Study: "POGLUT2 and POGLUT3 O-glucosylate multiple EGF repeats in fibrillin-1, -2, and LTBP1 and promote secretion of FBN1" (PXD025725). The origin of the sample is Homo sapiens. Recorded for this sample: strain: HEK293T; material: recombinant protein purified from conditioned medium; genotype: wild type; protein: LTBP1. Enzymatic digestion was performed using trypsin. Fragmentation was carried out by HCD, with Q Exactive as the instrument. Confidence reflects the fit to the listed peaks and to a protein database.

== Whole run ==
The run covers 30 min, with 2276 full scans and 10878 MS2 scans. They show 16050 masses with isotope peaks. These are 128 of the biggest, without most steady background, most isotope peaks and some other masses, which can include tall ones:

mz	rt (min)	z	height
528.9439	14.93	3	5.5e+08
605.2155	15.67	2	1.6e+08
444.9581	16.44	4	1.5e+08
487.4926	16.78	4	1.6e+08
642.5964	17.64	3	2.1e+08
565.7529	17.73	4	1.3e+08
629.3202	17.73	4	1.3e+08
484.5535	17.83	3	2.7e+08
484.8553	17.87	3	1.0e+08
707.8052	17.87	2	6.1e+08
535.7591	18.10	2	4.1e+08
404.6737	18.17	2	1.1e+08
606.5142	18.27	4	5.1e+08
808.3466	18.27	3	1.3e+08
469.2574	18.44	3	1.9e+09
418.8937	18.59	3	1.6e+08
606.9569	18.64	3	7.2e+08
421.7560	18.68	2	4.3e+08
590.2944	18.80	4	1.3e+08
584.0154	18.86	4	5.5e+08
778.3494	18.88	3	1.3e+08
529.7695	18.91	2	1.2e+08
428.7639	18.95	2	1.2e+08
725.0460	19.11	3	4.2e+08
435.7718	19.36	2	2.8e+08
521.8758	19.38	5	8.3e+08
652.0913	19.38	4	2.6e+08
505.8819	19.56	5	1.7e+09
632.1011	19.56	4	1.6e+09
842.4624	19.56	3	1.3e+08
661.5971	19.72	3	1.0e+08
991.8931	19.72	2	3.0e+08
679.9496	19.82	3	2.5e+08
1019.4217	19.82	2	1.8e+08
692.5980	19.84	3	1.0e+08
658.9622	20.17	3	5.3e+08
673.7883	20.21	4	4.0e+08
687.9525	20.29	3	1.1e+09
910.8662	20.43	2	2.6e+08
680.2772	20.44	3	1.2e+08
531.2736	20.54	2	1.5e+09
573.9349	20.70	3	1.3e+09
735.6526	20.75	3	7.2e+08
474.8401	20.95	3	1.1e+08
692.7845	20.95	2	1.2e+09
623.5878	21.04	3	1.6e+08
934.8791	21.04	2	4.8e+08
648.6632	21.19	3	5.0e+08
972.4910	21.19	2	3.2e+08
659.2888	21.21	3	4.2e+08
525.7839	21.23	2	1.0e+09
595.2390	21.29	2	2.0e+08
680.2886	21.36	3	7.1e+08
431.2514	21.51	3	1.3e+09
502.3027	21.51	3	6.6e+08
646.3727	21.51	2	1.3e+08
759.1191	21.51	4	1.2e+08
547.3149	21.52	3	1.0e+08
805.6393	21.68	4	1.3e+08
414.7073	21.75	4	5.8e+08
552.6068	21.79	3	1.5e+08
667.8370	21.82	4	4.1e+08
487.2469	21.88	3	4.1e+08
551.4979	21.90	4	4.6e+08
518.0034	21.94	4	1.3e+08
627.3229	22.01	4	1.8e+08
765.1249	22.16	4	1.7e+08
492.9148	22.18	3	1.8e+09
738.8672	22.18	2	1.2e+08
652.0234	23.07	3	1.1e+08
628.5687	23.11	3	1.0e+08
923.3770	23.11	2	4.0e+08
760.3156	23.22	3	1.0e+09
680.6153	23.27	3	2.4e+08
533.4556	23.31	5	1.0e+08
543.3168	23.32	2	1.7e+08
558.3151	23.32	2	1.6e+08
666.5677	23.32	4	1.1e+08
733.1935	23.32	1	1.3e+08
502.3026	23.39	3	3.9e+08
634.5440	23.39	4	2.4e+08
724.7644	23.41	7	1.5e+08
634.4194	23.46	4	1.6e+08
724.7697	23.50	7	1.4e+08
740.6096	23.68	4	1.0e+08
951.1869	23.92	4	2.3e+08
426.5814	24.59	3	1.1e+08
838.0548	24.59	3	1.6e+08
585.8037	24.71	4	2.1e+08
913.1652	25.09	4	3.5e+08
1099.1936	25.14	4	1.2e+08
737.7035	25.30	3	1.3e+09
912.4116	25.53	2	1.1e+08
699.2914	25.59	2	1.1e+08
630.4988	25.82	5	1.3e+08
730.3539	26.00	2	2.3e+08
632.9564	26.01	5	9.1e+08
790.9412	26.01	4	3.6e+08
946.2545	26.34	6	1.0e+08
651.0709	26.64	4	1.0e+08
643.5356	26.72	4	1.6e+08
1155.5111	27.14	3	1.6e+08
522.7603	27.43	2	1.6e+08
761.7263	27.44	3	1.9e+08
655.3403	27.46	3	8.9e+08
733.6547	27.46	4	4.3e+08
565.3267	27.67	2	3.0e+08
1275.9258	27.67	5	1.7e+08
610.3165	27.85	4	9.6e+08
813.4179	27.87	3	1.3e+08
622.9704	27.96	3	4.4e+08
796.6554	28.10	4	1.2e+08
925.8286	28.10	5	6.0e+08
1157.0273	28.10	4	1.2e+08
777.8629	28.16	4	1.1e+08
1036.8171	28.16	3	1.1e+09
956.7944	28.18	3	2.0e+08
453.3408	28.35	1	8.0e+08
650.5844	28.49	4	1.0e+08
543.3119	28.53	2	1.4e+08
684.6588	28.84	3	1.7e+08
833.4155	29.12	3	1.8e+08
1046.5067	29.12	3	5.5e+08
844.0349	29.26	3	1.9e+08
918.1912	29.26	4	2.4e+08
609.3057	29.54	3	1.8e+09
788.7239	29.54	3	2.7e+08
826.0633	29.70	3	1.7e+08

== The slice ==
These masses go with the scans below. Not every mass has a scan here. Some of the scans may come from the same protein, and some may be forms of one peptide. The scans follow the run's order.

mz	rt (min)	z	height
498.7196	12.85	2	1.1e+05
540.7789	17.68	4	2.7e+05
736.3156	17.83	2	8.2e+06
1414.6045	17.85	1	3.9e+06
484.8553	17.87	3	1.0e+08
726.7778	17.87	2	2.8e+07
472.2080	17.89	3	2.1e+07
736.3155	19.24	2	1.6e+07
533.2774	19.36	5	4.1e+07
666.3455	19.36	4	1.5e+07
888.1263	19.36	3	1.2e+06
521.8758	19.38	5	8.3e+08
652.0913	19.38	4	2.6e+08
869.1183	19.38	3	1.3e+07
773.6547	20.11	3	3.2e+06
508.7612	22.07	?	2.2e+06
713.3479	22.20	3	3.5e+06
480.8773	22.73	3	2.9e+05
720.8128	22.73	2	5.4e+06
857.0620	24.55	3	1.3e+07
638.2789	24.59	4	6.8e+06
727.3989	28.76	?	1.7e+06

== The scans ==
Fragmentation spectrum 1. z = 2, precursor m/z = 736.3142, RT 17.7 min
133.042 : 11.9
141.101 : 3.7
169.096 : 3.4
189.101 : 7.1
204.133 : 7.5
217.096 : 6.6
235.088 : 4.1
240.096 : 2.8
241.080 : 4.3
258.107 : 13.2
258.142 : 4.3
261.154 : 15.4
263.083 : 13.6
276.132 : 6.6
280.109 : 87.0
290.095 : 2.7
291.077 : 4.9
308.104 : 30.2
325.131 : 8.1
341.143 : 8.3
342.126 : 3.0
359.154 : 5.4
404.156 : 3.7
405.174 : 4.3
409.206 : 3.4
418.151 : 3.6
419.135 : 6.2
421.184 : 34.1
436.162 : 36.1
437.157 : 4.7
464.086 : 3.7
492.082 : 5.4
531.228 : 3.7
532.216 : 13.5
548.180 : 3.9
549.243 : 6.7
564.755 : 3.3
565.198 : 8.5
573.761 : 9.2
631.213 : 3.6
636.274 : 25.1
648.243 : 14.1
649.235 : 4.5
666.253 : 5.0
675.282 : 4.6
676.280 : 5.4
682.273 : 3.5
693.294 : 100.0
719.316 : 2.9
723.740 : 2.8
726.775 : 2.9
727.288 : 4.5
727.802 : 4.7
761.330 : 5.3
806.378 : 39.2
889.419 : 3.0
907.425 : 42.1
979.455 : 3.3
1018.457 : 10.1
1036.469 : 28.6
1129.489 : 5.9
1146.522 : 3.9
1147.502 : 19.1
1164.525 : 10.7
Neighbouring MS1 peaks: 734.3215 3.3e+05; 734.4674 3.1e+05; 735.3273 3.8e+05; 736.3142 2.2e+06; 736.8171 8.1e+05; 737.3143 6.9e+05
What each peak is: no ion series assigned
Putative peptide: none found

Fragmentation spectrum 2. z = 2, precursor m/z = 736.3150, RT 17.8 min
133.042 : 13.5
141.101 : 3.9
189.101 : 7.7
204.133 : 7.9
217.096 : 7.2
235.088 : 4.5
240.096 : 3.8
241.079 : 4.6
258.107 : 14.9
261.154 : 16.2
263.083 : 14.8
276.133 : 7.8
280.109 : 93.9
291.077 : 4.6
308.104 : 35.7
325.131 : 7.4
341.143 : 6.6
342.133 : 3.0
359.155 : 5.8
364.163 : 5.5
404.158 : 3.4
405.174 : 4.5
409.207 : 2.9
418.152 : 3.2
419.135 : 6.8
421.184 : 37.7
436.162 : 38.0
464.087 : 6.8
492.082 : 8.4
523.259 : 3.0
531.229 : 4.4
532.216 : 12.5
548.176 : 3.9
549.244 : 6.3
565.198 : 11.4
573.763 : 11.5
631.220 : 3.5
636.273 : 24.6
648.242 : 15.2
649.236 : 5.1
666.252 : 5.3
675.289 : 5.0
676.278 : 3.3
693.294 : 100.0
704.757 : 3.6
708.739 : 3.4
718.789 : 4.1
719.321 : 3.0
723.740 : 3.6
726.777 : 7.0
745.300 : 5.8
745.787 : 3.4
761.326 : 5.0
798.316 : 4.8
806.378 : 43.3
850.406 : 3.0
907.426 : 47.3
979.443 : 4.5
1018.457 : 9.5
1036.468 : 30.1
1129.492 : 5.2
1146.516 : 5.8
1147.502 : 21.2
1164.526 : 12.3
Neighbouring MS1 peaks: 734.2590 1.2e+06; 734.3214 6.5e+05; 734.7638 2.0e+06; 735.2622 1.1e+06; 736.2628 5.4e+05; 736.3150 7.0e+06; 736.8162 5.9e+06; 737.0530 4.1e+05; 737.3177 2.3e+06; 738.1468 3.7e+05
What each peak is: no ion series assigned
Putative peptide: unknown

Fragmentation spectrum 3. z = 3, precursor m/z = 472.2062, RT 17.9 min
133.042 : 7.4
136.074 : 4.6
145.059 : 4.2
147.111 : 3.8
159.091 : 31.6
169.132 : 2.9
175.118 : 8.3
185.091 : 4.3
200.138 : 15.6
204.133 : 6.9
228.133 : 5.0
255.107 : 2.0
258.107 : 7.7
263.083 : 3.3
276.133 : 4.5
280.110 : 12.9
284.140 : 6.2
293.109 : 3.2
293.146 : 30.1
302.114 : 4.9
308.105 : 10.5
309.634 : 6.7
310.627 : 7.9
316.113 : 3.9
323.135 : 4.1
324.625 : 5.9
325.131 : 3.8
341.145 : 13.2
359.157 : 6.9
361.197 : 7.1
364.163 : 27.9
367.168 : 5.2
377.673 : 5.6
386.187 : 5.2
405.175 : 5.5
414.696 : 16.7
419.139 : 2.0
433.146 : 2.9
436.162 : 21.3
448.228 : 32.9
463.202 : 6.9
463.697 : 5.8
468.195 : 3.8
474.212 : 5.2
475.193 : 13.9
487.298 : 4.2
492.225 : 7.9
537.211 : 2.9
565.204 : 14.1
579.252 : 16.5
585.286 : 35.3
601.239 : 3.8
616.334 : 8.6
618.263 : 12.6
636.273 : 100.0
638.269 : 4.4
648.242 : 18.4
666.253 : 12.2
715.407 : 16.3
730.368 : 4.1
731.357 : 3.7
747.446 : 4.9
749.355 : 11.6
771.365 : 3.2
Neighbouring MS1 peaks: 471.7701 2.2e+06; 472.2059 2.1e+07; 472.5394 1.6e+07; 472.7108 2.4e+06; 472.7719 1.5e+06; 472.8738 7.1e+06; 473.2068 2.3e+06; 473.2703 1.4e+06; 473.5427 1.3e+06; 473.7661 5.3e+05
What each peak is: [(636.273, "y6"), (364.163, "y3"), (436.162, "b3"), (648.242, "b5-H2O"), (579.252, "y5"), (565.204, "b4"), (475.193, "y4-NH3"), (341.145, "internal QET-H2O"), (280.110, "a2"), (618.263, "y6-H2O"), (666.253, "b5"), (749.355, "y7"), (308.105, "b2"), (492.225, "y4"), (258.107, "internal QE"), (133.042, "a1"), (204.133, "y2"), (359.157, "internal QET"), (309.634, "y6-H2O++"), (405.175, "internal FQE"), (474.212, "y4-H2O"), (276.133, "internal FQ"), (145.059, "internal GS"), (147.111, "y1"), (433.146, "internal GSQC[Carbamidomethyl]"), (537.211, "a4"), (419.139, "b3-NH3")]
Putative peptide: C[Carbamidomethyl]FQETIGSQC[Carbamidomethyl]GK (confidence 0.99)
From: Latent-transforming growth factor beta-binding protein 1 (LTBP1, Q14766)

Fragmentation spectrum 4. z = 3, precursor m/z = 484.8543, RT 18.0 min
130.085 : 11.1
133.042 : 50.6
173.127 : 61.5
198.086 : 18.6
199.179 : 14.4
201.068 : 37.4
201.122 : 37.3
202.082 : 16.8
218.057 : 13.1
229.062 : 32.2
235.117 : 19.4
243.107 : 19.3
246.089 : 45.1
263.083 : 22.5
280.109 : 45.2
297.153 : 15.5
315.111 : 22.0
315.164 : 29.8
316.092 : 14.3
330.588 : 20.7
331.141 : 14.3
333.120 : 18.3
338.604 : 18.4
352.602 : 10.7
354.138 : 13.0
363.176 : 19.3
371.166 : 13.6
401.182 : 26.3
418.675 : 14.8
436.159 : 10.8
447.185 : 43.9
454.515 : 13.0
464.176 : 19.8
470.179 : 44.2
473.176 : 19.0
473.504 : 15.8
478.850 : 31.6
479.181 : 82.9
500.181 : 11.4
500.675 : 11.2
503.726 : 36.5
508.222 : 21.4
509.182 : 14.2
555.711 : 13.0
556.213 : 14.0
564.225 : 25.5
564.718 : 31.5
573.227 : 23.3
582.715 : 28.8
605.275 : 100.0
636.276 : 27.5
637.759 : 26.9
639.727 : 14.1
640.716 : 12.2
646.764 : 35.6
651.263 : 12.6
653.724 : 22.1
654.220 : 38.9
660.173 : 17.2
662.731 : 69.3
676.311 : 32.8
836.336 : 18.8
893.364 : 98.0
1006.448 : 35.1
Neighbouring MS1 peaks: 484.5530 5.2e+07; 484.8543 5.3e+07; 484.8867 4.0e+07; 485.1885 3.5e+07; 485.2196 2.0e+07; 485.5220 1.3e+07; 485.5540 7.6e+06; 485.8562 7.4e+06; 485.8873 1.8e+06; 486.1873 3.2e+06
What each peak is: no ion series assigned
Putative peptide: no reliable match

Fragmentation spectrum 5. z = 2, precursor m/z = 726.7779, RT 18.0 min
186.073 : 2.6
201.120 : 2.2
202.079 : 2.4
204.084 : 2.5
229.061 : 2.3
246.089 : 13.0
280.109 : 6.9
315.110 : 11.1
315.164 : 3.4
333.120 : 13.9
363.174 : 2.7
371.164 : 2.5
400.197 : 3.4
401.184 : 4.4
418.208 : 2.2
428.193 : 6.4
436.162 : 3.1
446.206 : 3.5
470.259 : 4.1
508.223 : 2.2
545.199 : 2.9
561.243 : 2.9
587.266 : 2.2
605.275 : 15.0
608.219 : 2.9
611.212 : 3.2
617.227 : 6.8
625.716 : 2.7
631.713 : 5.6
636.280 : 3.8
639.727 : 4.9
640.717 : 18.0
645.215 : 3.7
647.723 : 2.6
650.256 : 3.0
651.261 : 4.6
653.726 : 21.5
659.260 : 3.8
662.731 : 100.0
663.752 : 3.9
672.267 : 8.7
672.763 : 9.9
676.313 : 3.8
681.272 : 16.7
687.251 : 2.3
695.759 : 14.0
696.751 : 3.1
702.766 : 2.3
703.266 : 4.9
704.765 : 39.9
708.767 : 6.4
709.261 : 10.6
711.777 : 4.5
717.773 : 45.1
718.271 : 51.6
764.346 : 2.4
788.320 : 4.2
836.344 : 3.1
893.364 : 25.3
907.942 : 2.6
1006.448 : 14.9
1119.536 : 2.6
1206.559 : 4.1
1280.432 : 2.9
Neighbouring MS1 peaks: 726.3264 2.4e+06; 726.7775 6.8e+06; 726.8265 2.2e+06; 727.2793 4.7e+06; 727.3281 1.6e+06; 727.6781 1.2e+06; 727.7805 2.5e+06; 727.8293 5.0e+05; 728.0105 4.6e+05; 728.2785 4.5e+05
What each peak is: no ion series assigned
Putative peptide: none found

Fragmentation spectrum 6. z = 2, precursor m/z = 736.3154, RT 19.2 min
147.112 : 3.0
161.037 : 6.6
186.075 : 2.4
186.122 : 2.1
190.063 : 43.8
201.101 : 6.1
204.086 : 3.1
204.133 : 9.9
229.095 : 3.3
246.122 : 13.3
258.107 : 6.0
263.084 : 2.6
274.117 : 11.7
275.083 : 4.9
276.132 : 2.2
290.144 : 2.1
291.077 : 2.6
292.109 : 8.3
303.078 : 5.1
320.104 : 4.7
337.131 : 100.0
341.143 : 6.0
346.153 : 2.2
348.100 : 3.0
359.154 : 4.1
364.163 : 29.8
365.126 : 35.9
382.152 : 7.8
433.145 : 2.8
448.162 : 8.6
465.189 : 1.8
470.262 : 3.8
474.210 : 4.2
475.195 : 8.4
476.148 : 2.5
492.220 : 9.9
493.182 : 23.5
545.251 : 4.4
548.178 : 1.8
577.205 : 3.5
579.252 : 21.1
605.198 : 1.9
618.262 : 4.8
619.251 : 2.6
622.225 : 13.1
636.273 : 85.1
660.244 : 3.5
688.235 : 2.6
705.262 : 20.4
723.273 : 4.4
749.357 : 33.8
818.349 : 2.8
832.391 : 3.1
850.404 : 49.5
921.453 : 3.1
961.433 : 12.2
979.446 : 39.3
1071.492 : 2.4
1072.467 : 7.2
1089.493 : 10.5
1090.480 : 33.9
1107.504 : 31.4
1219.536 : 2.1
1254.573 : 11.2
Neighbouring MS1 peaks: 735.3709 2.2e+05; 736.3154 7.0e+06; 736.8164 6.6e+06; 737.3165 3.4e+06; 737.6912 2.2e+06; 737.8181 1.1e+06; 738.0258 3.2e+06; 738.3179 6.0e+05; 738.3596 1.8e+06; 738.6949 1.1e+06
Against scan 3, this peptide measures about 57.02 Da heavier. Recurring here: that scan's y1, y2, y3, y4, y5, y6 and y7. Shifted by that mass: that scan's b2 to 365.126, b3 to 493.182, b4 to 622.225, b5 to 723.273.
What each peak is: [(337.131, "a2"), (636.273, "y6"), (850.404, "y8"), (190.063, "a1"), (979.446, "y9"), (365.126, "b2"), (1090.480, "y10-NH3"), (749.357, "y7"), (1107.504, "y10"), (364.163, "y3"), (493.182, "b3"), (579.252, "y5"), (705.262, "b5-H2O"), (622.225, "b4"), (961.433, "y9-H2O"), (1254.573, "y11"), (1089.493, "y10-H2O"), (204.133, "y2"), (492.220, "y4"), (475.195, "y4-NH3"), (341.143, "internal QET-H2O"), (258.107, "internal QE"), (618.262, "y6-H2O"), (723.273, "b5"), (545.251, "y10-H2O++"), (474.210, "y4-H2O"), (359.154, "internal QET"), (832.391, "y8-H2O"), (147.112, "y1"), (818.349, "b6-H2O"), (433.145, "internal GSQC[Carbamidomethyl]"), (619.251, "y6-NH3"), (346.153, "y3-H2O"), (276.132, "internal FQ"), (186.122, "y2-H2O"), (605.198, "b4-NH3"), (465.189, "a3")]
Putative peptide: [Carbamidomethyl]-C[Carbamidomethyl]FQETIGSQC[Carbamidomethyl]GK (confidence 0.75) or anything else (confidence 0.25)
From: Latent-transforming growth factor beta-binding protein 1 (LTBP1, Q14766), if the peptide is right

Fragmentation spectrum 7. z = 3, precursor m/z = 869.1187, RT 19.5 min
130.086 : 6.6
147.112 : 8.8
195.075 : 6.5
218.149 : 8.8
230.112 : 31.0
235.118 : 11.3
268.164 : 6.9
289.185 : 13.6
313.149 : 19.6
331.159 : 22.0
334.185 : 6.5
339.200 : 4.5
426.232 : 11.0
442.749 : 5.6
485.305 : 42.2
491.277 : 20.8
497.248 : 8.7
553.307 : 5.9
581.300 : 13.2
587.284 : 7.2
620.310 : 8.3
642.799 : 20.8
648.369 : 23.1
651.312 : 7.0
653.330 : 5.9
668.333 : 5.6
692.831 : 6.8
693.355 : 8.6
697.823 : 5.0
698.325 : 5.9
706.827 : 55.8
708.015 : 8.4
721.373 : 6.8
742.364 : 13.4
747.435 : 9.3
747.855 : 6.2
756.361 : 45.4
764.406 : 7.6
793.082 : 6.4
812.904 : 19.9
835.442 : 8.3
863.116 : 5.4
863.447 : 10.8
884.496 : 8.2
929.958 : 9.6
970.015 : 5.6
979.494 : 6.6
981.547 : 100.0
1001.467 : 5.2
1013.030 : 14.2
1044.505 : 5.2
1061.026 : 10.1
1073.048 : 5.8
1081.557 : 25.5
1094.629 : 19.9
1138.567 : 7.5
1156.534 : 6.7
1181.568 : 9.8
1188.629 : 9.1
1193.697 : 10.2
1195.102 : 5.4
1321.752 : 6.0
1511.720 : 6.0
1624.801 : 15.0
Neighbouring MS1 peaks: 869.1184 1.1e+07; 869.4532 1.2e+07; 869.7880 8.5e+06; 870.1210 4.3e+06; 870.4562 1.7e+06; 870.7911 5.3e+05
What each peak is: [(981.547, "y9"), (706.827, "b12++"), (756.361, "b13++"), (485.305, "y5"), (230.112, "b2"), (1081.557, "y19++"), (648.369, "y6"), (331.159, "b3"), (491.277, "y9++"), (642.799, "b11++"), (812.904, "b14++"), (1094.629, "y10"), (313.149, "b3-H2O"), (1624.801, "b14"), (1013.030, "y18++"), (289.185, "y3"), (581.300, "b5"), (235.118, "internal PH"), (426.232, "b4-H2O"), (863.447, "parent-NH3+++"), (1193.697, "y11"), (1061.026, "b18++"), (929.958, "b16++"), (747.435, "y7"), (1188.629, "y21++"), (147.112, "y1"), (218.149, "y2"), (497.248, "internal PHVY"), (884.496, "y8"), (651.312, "b6-NH3"), (268.164, "internal PVA"), (1156.534, "b10"), (130.086, "y1-NH3"), (979.494, "b17++"), (334.185, "internal PHV"), (747.855, "b13-NH3++"), (1321.752, "y12"), (1511.720, "b13"), (553.307, "a5"), (698.325, "b12-H2O++ isotope"), (1073.048, "y19-NH3++"), (668.333, "b6"), (442.749, "y8++"), (863.116, "parent-H2O+++"), (1001.467, "b9-H2O"), (697.823, "b12-H2O++"), (339.200, "internal PVAA")]
Putative peptide: TQTIHSTYSHQQVIPHVYPVAAK (confidence 0.99)
From: Latent-transforming growth factor beta-binding protein 1 (LTBP1, Q14766)

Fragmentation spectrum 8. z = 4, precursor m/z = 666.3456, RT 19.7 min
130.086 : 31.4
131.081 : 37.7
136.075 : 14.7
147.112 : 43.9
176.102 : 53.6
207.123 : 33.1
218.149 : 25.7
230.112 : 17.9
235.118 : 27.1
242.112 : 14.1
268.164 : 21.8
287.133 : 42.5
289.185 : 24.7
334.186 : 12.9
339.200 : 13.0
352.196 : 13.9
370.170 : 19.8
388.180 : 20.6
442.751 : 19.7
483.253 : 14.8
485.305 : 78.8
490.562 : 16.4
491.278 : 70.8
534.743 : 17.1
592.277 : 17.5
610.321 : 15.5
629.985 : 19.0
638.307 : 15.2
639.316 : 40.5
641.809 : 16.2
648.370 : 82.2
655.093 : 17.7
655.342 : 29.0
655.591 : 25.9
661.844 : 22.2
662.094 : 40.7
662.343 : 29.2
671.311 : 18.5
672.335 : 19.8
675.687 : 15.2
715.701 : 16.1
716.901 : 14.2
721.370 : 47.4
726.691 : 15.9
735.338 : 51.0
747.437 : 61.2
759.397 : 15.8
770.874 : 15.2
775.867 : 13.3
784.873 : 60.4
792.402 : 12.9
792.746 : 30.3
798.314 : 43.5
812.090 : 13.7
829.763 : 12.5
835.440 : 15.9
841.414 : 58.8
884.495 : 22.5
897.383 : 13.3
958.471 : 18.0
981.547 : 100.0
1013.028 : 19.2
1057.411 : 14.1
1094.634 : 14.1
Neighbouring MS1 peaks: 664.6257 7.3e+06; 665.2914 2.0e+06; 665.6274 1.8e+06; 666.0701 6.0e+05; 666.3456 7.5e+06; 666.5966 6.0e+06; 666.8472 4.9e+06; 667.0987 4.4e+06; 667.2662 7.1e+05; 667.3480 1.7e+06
Against scan 7, the neutral mass is about 57.02 Da heavier. Recurring here: scan 7's y6, y7, y8, y8++, y9, y9++, y10 and y18++. Moved by the same mass, divided by the ion's charge: scan 7's b2 to 287.133, b3 to 388.180, b11++ to 671.311, b12++ to 735.338, b13++ to 784.873.
What each peak is: [(981.547, "y9"), (648.370, "y6"), (485.305, "y5"), (491.278, "y9++"), (747.437, "y7"), (784.873, "b13++"), (841.414, "b14++"), (735.338, "b12++"), (721.370, "y19+++"), (147.112, "y1"), (287.133, "b2"), (662.094, "parent-NH3++++"), (639.316, "b16+++"), (131.081, "a1"), (207.123, "internal PH-CO"), (130.086, "y1-NH3"), (792.746, "y21+++"), (662.343, "parent-NH3++++ isotope"), (235.118, "internal PH"), (218.149, "y2"), (289.185, "y3"), (884.495, "y8"), (661.844, "parent-H2O++++"), (268.164, "internal PVA"), (388.180, "b3"), (672.335, "b17+++"), (370.170, "b3-H2O"), (442.751, "y8++"), (1013.028, "y18++"), (671.311, "b11++"), (958.471, "b16++"), (230.112, "internal QT"), (490.562, "b12+++"), (835.440, "y22+++"), (726.691, "b18+++"), (675.687, "y18+++"), (483.253, "b4-H2O"), (136.075, "imm. Y"), (716.901, "y13-NH3++"), (1094.634, "y10"), (352.196, "internal TIH"), (775.867, "b13-H2O++"), (339.200, "internal PVAA"), (334.186, "internal PHV")]
Putative peptide: [Carbamidomethyl]-TQTIHSTYSHQQVIPHVYPVAAK (confidence 0.85) or anything else (confidence 0.15)
From: Latent-transforming growth factor beta-binding protein 1 (LTBP1, Q14766)

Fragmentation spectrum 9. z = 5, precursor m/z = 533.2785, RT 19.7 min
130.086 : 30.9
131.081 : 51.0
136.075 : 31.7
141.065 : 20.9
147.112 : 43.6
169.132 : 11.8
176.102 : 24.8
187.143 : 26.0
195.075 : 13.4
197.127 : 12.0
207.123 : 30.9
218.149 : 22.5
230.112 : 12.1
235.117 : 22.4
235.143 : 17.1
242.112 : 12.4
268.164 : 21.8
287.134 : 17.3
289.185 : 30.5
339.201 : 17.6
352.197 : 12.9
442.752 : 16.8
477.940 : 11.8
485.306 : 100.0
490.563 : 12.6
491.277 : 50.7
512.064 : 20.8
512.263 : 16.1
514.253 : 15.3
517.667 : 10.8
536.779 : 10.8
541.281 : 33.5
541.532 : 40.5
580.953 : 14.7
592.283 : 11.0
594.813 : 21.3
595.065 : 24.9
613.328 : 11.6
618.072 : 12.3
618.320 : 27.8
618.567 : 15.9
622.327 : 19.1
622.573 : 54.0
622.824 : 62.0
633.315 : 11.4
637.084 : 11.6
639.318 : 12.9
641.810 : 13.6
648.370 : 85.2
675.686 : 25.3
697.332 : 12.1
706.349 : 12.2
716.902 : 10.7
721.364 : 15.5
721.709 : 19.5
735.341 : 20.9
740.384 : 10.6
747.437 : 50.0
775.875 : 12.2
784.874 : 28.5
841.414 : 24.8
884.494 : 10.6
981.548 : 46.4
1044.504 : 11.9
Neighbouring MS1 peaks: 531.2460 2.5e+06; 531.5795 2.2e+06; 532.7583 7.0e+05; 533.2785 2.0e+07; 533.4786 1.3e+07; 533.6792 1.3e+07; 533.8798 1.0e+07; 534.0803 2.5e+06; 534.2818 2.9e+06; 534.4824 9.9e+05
What each peak is: [(485.306, "y5"), (648.370, "y6"), (131.081, "a1"), (491.277, "y9++"), (747.437, "y7"), (981.548, "y9"), (147.112, "y1"), (136.075, "imm. Y"), (130.086, "y1-NH3"), (207.123, "internal PH-CO"), (289.185, "y3"), (784.874, "b13++"), (675.686, "y18+++"), (841.414, "b14++"), (218.149, "y2"), (235.117, "internal PH"), (268.164, "internal PVA"), (735.341, "b12++"), (339.201, "internal PVAA"), (287.134, "b2"), (442.752, "y8++"), (352.197, "internal TIH"), (639.318, "b16+++"), (490.563, "b12+++"), (775.875, "b13-H2O++"), (230.112, "internal QT"), (197.127, "internal PV"), (169.132, "internal PV-CO"), (716.902, "y13-NH3++"), (884.494, "y8")]
Putative peptide: [Carbamidomethyl]-TQTIHSTYSHQQVIPHVYPVAAK (confidence 0.35) or TQTIHSTYSH[Carbamidomethyl]QQVIPHVYPVAAK (confidence 0.15) or TQTIH[Carbamidomethyl]STYSHQQVIPHVYPVAAK (confidence 0.15) or anything else (confidence 0.35)
Localization is not certain.
From: Latent-transforming growth factor beta-binding protein 1 (LTBP1, Q14766), if the peptide is right

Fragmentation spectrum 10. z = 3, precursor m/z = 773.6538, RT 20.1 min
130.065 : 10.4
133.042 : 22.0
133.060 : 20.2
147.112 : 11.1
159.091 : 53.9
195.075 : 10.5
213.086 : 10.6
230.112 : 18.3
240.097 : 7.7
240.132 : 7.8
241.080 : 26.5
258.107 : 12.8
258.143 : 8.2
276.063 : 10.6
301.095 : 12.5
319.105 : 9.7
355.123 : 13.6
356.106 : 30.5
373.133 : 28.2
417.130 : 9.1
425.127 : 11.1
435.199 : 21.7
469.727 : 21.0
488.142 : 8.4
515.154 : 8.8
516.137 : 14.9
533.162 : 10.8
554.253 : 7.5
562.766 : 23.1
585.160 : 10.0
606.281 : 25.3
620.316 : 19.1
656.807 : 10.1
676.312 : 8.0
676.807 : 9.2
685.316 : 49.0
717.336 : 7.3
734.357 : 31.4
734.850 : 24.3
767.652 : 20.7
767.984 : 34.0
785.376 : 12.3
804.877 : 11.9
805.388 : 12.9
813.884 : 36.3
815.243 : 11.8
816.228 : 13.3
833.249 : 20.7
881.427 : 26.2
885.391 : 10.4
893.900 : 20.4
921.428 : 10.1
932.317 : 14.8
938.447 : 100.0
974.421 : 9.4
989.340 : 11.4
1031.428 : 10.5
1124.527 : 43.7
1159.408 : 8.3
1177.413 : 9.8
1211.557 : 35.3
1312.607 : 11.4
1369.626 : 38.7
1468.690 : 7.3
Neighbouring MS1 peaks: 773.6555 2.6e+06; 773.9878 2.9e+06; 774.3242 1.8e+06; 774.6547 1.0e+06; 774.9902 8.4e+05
What each peak is: [(938.447, "y7"), (159.091, "imm. W"), (685.316, "y11++"), (1124.527, "y8"), (1369.626, "y11"), (813.884, "y14++"), (1211.557, "y9"), (767.984, "parent-NH3+++"), (734.357, "y5"), (356.106, "b3-NH3"), (373.133, "b3"), (241.080, "b2-NH3"), (881.427, "y6"), (606.281, "y9++"), (734.850, "y12++"), (562.766, "y8++"), (133.042, "imm. C(cam)"), (435.199, "y3"), (469.727, "y7++"), (833.249, "b7-H2O"), (767.652, "parent-H2O+++"), (893.900, "y15++"), (620.316, "y4"), (230.112, "a2"), (516.137, "b4-NH3"), (932.317, "b8-H2O"), (355.123, "b3-H2O"), (258.107, "b2"), (301.095, "internal C[Carbamidomethyl]GT-H2O"), (785.376, "y13++"), (804.877, "y14-H2O++"), (989.340, "b9-H2O"), (1312.607, "y10"), (147.112, "y1"), (533.162, "b4"), (276.063, "internal DC[Carbamidomethyl]"), (1031.428, "y17++"), (885.391, "y15-NH3++"), (656.807, "y10++"), (921.428, "y7-NH3"), (1177.413, "b11-H2O"), (319.105, "internal C[Carbamidomethyl]GT"), (676.807, "y11-NH3++"), (515.154, "b4-H2O"), (258.143, "y2-NH3"), (676.312, "y11-H2O++"), (240.097, "b2-H2O"), (554.253, "y8-NH3++"), (717.336, "y5-NH3"), (1468.690, "y12")]
Putative peptide: QEDC[Carbamidomethyl]C[Carbamidomethyl]GTVGTSWGFNK[Carbamidomethyl]C[Carbamidomethyl]QK (confidence 0.90)
From: Latent-transforming growth factor beta-binding protein 1 (LTBP1, Q14766)

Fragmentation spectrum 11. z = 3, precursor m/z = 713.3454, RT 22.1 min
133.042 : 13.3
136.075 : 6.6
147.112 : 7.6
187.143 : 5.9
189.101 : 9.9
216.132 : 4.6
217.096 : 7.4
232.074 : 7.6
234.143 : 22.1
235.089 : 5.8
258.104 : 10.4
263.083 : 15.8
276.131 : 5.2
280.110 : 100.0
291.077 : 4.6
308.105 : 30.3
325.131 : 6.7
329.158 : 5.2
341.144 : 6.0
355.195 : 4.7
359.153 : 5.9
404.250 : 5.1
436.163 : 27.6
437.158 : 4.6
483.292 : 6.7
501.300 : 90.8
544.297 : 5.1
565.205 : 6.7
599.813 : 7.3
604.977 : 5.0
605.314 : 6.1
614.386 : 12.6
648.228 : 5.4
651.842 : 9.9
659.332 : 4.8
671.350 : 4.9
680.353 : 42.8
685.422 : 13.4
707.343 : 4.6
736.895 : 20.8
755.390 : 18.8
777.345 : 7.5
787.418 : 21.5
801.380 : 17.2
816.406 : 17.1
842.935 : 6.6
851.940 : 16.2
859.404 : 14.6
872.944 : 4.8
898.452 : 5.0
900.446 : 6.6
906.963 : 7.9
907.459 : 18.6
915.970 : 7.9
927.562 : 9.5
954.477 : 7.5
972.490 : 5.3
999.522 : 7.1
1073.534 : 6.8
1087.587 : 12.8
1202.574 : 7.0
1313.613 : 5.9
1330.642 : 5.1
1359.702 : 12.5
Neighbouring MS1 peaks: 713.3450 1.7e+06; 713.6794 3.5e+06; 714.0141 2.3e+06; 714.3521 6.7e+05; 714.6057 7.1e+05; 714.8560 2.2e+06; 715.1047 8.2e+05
Relative to scan 3, this peptide measures about 723.42 Da heavier. Shared peaks include scan 3's b2, b3, b4 and y1. Shifted by that mass: scan 3's y2 to 927.562 (y9 here), y3 to 1087.587 (y10 here), y6 to 1359.702 (y13 here).
What each peak is: [(280.110, "a2"), (501.300, "y5"), (680.353, "y13++"), (308.105, "b2"), (436.163, "b3"), (234.143, "y2"), (787.418, "y15++"), (736.895, "y14++"), (907.459, "y17-NH3++"), (851.940, "y16++"), (685.422, "y7"), (133.042, "a1"), (1087.587, "y10"), (614.386, "y6"), (1359.702, "y13"), (651.842, "y12++"), (927.562, "y9"), (915.970, "y17++"), (906.963, "y17-H2O++"), (147.112, "y1"), (599.813, "y11-NH3++"), (483.292, "y5-H2O"), (565.205, "b4"), (842.935, "y16-H2O++"), (341.144, "internal QET-H2O"), (359.153, "internal QET"), (276.131, "internal FQ"), (404.250, "y4"), (544.297, "y10++"), (671.350, "y13-H2O++"), (355.195, "internal PGLS"), (216.132, "y2-H2O"), (707.343, "parent-H2O+++")]
Putative peptide: C[Carbamidomethyl]FQETIGSQC[Carbamidomethyl]GK[Carbamidomethyl]ALPGLSK (confidence 0.75) or anything else (confidence 0.25)
From: Latent-transforming growth factor beta-binding protein 1 (LTBP1, Q14766), if the peptide is right

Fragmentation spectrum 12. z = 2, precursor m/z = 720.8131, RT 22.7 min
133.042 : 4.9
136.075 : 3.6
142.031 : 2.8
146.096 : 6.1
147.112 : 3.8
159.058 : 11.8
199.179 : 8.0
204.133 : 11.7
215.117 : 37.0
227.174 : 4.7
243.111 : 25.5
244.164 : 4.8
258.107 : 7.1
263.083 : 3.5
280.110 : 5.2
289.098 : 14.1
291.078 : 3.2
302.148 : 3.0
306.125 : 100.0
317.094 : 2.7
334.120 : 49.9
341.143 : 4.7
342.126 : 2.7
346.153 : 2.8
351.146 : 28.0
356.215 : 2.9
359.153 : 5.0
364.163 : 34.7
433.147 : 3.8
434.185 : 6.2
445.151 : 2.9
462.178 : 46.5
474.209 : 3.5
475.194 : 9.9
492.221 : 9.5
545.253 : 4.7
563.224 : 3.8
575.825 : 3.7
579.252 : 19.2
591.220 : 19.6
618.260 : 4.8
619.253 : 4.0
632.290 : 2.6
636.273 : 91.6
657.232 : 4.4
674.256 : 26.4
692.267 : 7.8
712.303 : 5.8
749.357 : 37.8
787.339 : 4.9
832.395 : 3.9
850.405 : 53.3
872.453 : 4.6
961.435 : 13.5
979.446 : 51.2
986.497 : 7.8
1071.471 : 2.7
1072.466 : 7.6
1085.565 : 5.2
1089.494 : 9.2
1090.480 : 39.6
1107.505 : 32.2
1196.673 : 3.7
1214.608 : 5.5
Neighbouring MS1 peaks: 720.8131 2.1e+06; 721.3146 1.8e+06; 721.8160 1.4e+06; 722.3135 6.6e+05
Relative to scan 3, the neutral mass is about 26.01 Da heavier. Recurring here: scan 3's y1, y2, y3, y4, y5, y6 and y7. Shifted by that mass: scan 3's b2 to 334.120, b3 to 462.178, b4 to 591.220, b5 to 692.267.
What each peak is: [(306.125, "a2"), (636.273, "y6"), (850.405, "y8"), (979.446, "y9"), (334.120, "b2"), (462.178, "b3"), (1090.480, "y10-NH3"), (749.357, "y7"), (364.163, "y3"), (1107.505, "y10"), (674.256, "b5-H2O"), (591.220, "b4"), (579.252, "y5"), (961.435, "y9-H2O"), (159.058, "a1"), (204.133, "y2"), (475.194, "y4-NH3"), (492.221, "y4"), (1089.494, "y10-H2O"), (692.267, "b5"), (258.107, "internal QE"), (434.185, "a3"), (712.303, "parent-NH3++"), (359.153, "internal QET"), (133.042, "imm. C(cam)"), (787.339, "b6-H2O"), (618.260, "y6-H2O"), (545.253, "y10-H2O++"), (341.143, "internal QET-H2O"), (619.253, "y6-NH3"), (832.395, "y8-H2O"), (433.147, "internal GSQC[Carbamidomethyl]"), (147.112, "y1"), (563.224, "a4"), (474.209, "y4-H2O"), (445.151, "b3-NH3"), (346.153, "y3-H2O")]
Putative peptide: [Delta:H(2)C(2)]-C[Carbamidomethyl]FQETIGSQC[Carbamidomethyl]GK (confidence 0.90)
From: Latent-transforming growth factor beta-binding protein 1 (LTBP1, Q14766)

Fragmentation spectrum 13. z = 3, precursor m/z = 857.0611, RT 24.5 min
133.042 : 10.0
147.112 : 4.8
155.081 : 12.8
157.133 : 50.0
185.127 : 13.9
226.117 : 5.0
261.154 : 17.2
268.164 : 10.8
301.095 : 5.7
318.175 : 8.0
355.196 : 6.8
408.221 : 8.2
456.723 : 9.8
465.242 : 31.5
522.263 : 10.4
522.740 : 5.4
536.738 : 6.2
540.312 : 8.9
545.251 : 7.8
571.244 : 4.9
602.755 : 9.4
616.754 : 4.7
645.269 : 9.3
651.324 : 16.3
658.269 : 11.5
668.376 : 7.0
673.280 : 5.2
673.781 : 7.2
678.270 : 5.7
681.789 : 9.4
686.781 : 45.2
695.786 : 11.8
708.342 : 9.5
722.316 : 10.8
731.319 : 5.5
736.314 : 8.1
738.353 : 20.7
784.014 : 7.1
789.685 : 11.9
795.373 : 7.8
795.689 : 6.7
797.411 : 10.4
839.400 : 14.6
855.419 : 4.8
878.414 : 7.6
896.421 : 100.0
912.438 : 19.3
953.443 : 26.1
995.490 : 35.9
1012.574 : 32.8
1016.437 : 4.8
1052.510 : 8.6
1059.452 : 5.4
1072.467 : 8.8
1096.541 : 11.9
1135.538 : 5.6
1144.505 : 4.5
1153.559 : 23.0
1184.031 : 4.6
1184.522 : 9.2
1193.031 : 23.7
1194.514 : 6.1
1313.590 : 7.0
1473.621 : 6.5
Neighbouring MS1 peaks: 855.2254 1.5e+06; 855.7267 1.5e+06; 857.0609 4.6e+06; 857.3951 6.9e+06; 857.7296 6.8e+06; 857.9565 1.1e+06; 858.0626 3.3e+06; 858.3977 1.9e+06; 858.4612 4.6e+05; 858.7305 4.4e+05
What each peak is: [(896.421, "y8"), (157.133, "a2"), (995.490, "y9"), (465.242, "y4"), (1193.031, "y21++"), (1153.559, "y11"), (738.353, "y6"), (261.154, "y2"), (651.324, "y5"), (839.400, "y7"), (185.127, "b2"), (155.081, "internal PG"), (1096.541, "y10"), (268.164, "internal LPG"), (133.042, "imm. C(cam)"), (1184.522, "y21-NH3++"), (540.312, "internal PGLSK[Carbamidomethyl]"), (1072.467, "b20-H2O++"), (408.221, "y3"), (878.414, "y8-H2O"), (1313.590, "y12"), (355.196, "internal PGLS"), (795.689, "y21+++"), (1135.538, "y11-H2O"), (1059.452, "y18++"), (147.112, "y1"), (1184.031, "y21-H2O++"), (1144.505, "y20++")]
Putative peptide: ALPGLSK[Carbamidomethyl]QEDC[Carbamidomethyl]C[Carbamidomethyl]GTVGTSWGFNK (confidence 0.50) or ALPGLSKQE[Carbamidomethyl]DC[Carbamidomethyl]C[Carbamidomethyl]GTVGTSWGFNK (confidence 0.10) or ALPGLSKQED[Carbamidomethyl]C[Carbamidomethyl]C[Carbamidomethyl]GTVGTSWGFNK (confidence 0.10) or anything else (confidence 0.30)
Localization is not certain.
From: Latent-transforming growth factor beta-binding protein 1 (LTBP1, Q14766), if the peptide is right

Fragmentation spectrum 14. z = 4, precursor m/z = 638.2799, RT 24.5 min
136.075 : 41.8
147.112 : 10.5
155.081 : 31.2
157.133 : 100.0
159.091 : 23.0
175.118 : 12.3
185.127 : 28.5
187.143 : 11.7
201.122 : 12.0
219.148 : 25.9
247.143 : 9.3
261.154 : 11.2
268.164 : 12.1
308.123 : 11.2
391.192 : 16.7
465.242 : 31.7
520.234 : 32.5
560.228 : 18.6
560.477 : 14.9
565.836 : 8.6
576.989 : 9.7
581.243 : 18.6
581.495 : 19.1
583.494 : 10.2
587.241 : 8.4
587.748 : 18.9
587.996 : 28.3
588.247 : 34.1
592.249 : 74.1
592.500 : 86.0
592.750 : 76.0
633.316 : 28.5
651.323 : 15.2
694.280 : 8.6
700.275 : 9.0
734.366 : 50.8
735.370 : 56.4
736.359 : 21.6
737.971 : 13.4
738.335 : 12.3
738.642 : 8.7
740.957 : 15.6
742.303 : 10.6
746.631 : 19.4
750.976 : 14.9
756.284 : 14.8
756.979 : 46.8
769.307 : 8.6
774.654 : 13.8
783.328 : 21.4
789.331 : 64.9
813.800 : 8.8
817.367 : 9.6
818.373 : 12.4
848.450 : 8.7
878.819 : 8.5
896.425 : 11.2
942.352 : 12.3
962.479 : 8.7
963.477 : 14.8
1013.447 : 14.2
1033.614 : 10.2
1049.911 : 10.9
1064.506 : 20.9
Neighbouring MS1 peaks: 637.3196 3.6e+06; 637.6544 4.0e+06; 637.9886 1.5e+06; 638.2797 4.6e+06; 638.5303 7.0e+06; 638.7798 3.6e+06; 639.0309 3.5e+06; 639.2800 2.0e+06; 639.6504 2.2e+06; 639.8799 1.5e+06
What each peak is: [(157.133, "a2"), (592.500, "y21++++ isotope"), (592.750, "y21++++ 2nd isotope"), (592.249, "y21++++"), (789.331, "y21+++"), (756.979, "y20+++"), (465.242, "y4"), (185.127, "b2"), (159.091, "imm. W"), (391.192, "y3-NH3"), (651.323, "y5"), (737.971, "y19+++"), (942.352, "y16++"), (268.164, "internal LPG"), (896.425, "y8"), (261.154, "y2"), (1049.911, "y18++"), (147.112, "y1"), (700.275, "y18+++"), (813.800, "y14++"), (769.307, "b14-H2O++")]
Putative peptide: ALPGLSKQEDC[Carbamidomethyl]C[Carbamidomethyl]GTVGTSWGFNK with a calcium ion in place of two protons (+37.947 Da) (unlocalised) (confidence 0.90)
From: Latent-transforming growth factor beta-binding protein 1 (LTBP1, Q14766)

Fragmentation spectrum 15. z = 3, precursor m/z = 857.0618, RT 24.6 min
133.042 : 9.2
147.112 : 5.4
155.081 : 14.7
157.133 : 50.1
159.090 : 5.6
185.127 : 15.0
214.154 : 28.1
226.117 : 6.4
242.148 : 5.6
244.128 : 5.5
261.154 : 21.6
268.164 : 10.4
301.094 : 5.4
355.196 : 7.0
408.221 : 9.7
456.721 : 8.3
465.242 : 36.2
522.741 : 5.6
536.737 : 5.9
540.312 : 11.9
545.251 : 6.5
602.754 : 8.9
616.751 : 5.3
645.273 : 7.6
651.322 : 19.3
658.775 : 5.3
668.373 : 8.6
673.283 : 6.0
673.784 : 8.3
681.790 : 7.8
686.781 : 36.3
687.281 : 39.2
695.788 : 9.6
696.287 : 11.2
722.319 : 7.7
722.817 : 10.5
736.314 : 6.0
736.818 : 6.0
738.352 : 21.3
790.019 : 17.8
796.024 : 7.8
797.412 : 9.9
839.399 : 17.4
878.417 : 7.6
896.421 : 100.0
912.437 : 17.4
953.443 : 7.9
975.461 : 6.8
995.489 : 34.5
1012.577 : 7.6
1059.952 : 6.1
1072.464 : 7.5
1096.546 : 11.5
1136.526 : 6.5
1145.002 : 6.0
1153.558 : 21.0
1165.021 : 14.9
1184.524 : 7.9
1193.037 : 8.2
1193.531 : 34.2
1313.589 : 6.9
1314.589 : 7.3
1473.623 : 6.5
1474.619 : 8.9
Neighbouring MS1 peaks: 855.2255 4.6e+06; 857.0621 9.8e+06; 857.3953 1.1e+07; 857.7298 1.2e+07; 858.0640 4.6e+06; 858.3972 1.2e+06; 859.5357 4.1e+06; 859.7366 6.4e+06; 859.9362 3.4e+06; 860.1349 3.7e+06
What each peak is: [(896.421, "y8"), (157.133, "a2"), (465.242, "y4"), (995.489, "y9"), (261.154, "y2"), (738.352, "y6"), (1153.558, "y11"), (651.322, "y5"), (839.399, "y7"), (185.127, "b2"), (155.081, "internal PG"), (540.312, "internal PGLSK[Carbamidomethyl]"), (268.164, "internal LPG"), (408.221, "y3"), (133.042, "imm. C(cam)"), (668.373, "internal PGLSK[Carbamidomethyl]Q"), (1193.037, "y21++"), (1184.524, "y21-NH3++"), (878.417, "y8-H2O"), (1072.464, "b20-H2O++"), (1314.589, "y12 isotope"), (355.196, "internal PGLS"), (1313.589, "y12"), (1136.526, "y11-NH3"), (159.090, "imm. W"), (244.128, "y2-NH3"), (147.112, "y1")]
Putative peptide: ALPGLSK[Carbamidomethyl]QEDC[Carbamidomethyl]C[Carbamidomethyl]GTVGTSWGFNK (confidence 0.30) or [Carbamidomethyl]-ALPGLSKQEDC[Carbamidomethyl]C[Carbamidomethyl]GTVGTSWGFNK (confidence 0.30) or ALPGLSKQE[Carbamidomethyl]DC[Carbamidomethyl]C[Carbamidomethyl]GTVGTSWGFNK (confidence 0.05) or ALPGLSKQED[Carbamidomethyl]C[Carbamidomethyl]C[Carbamidomethyl]GTVGTSWGFNK (confidence 0.05) or anything else (confidence 0.30)
Localization is not certain.
From: Latent-transforming growth factor beta-binding protein 1 (LTBP1, Q14766), if the peptide is right

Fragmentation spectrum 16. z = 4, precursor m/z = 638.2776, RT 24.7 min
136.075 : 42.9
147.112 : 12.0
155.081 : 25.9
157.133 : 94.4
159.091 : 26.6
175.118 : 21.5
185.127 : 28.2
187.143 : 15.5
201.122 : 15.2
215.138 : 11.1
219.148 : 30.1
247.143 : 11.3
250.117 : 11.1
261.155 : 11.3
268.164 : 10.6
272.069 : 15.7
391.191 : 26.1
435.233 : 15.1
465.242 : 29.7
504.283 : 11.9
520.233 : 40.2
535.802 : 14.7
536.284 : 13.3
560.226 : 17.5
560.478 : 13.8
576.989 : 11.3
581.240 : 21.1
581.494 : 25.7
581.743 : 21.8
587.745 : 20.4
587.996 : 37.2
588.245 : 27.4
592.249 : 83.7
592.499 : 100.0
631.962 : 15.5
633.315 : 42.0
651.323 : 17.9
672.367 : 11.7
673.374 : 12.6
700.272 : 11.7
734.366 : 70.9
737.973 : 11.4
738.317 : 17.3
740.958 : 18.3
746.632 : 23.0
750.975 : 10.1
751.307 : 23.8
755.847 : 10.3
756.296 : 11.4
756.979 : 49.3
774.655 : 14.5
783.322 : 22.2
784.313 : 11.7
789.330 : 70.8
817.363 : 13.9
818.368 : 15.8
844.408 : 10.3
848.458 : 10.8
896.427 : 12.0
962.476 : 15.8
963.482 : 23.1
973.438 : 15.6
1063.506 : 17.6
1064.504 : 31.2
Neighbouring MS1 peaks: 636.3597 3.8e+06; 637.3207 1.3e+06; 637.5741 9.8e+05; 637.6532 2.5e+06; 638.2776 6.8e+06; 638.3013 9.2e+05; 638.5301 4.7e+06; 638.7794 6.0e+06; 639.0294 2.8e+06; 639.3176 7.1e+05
What each peak is: [(592.499, "y21++++ isotope"), (157.133, "a2"), (592.249, "y21++++"), (789.330, "y21+++"), (756.979, "y20+++"), (465.242, "y4"), (185.127, "b2"), (159.091, "imm. W"), (391.191, "y3-NH3"), (651.323, "y5"), (147.112, "y1"), (896.427, "y8"), (700.272, "y18+++"), (737.973, "y19+++"), (261.155, "y2"), (268.164, "internal LPG")]
Putative peptide: ALPGLSKQEDC[Carbamidomethyl]C[Carbamidomethyl]GTVGTSWGFNK with a calcium ion in place of two protons (+37.947 Da) (unlocalised) (confidence 0.40) or anything else (confidence 0.60)
From: Latent-transforming growth factor beta-binding protein 1 (LTBP1, Q14766), if the peptide is right

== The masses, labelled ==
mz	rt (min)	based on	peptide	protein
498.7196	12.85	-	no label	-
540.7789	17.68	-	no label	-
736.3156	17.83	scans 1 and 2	no label	-
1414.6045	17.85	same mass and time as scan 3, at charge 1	C[Carbamidomethyl]FQETIGSQC[Carbamidomethyl]GK	LTBP1
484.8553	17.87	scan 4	no label	-
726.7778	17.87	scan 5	no label	-
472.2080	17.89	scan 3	C[Carbamidomethyl]FQETIGSQC[Carbamidomethyl]GK	LTBP1
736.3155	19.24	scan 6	[Carbamidomethyl]-C[Carbamidomethyl]FQETIGSQC[Carbamidomethyl]GK (uncertain)	LTBP1, if the peptide is right
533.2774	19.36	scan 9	[Carbamidomethyl]-TQTIHSTYSHQQVIPHVYPVAAK (only a guess)	LTBP1, if the peptide is right
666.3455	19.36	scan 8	[Carbamidomethyl]-TQTIHSTYSHQQVIPHVYPVAAK	LTBP1
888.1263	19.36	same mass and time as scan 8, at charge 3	[Carbamidomethyl]-TQTIHSTYSHQQVIPHVYPVAAK	LTBP1
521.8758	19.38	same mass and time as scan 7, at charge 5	TQTIHSTYSHQQVIPHVYPVAAK	LTBP1
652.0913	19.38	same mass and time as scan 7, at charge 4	TQTIHSTYSHQQVIPHVYPVAAK	LTBP1
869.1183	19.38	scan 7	TQTIHSTYSHQQVIPHVYPVAAK	LTBP1
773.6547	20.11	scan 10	QEDC[Carbamidomethyl]C[Carbamidomethyl]GTVGTSWGFNK[Carbamidomethyl]C[Carbamidomethyl]QK	LTBP1
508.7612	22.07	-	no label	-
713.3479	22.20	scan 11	C[Carbamidomethyl]FQETIGSQC[Carbamidomethyl]GK[Carbamidomethyl]ALPGLSK (uncertain)	LTBP1, if the peptide is right
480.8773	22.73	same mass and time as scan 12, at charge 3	[Delta:H(2)C(2)]-C[Carbamidomethyl]FQETIGSQC[Carbamidomethyl]GK	LTBP1
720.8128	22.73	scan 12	[Delta:H(2)C(2)]-C[Carbamidomethyl]FQETIGSQC[Carbamidomethyl]GK	LTBP1
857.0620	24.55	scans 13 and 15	ALPGLSK[Carbamidomethyl]QEDC[Carbamidomethyl]C[Carbamidomethyl]GTVGTSWGFNK (uncertain)	LTBP1, if the peptide is right
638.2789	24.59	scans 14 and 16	ALPGLSKQEDC[Carbamidomethyl]C[Carbamidomethyl]GTVGTSWGFNK plus a calcium ion in place of two protons (+37.947 Da), site not determined	LTBP1
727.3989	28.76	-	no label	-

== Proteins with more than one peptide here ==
- Scans 3, 7, 8, 10, 12 and 14: 4 peptides of Latent-transforming growth factor beta-binding protein 1 (LTBP1, Q14766). These scans cover residues 531-553 and 559-596 of its 1721 residues. Scans 6, 9, 11, 13, 15 and 16 may belong here too.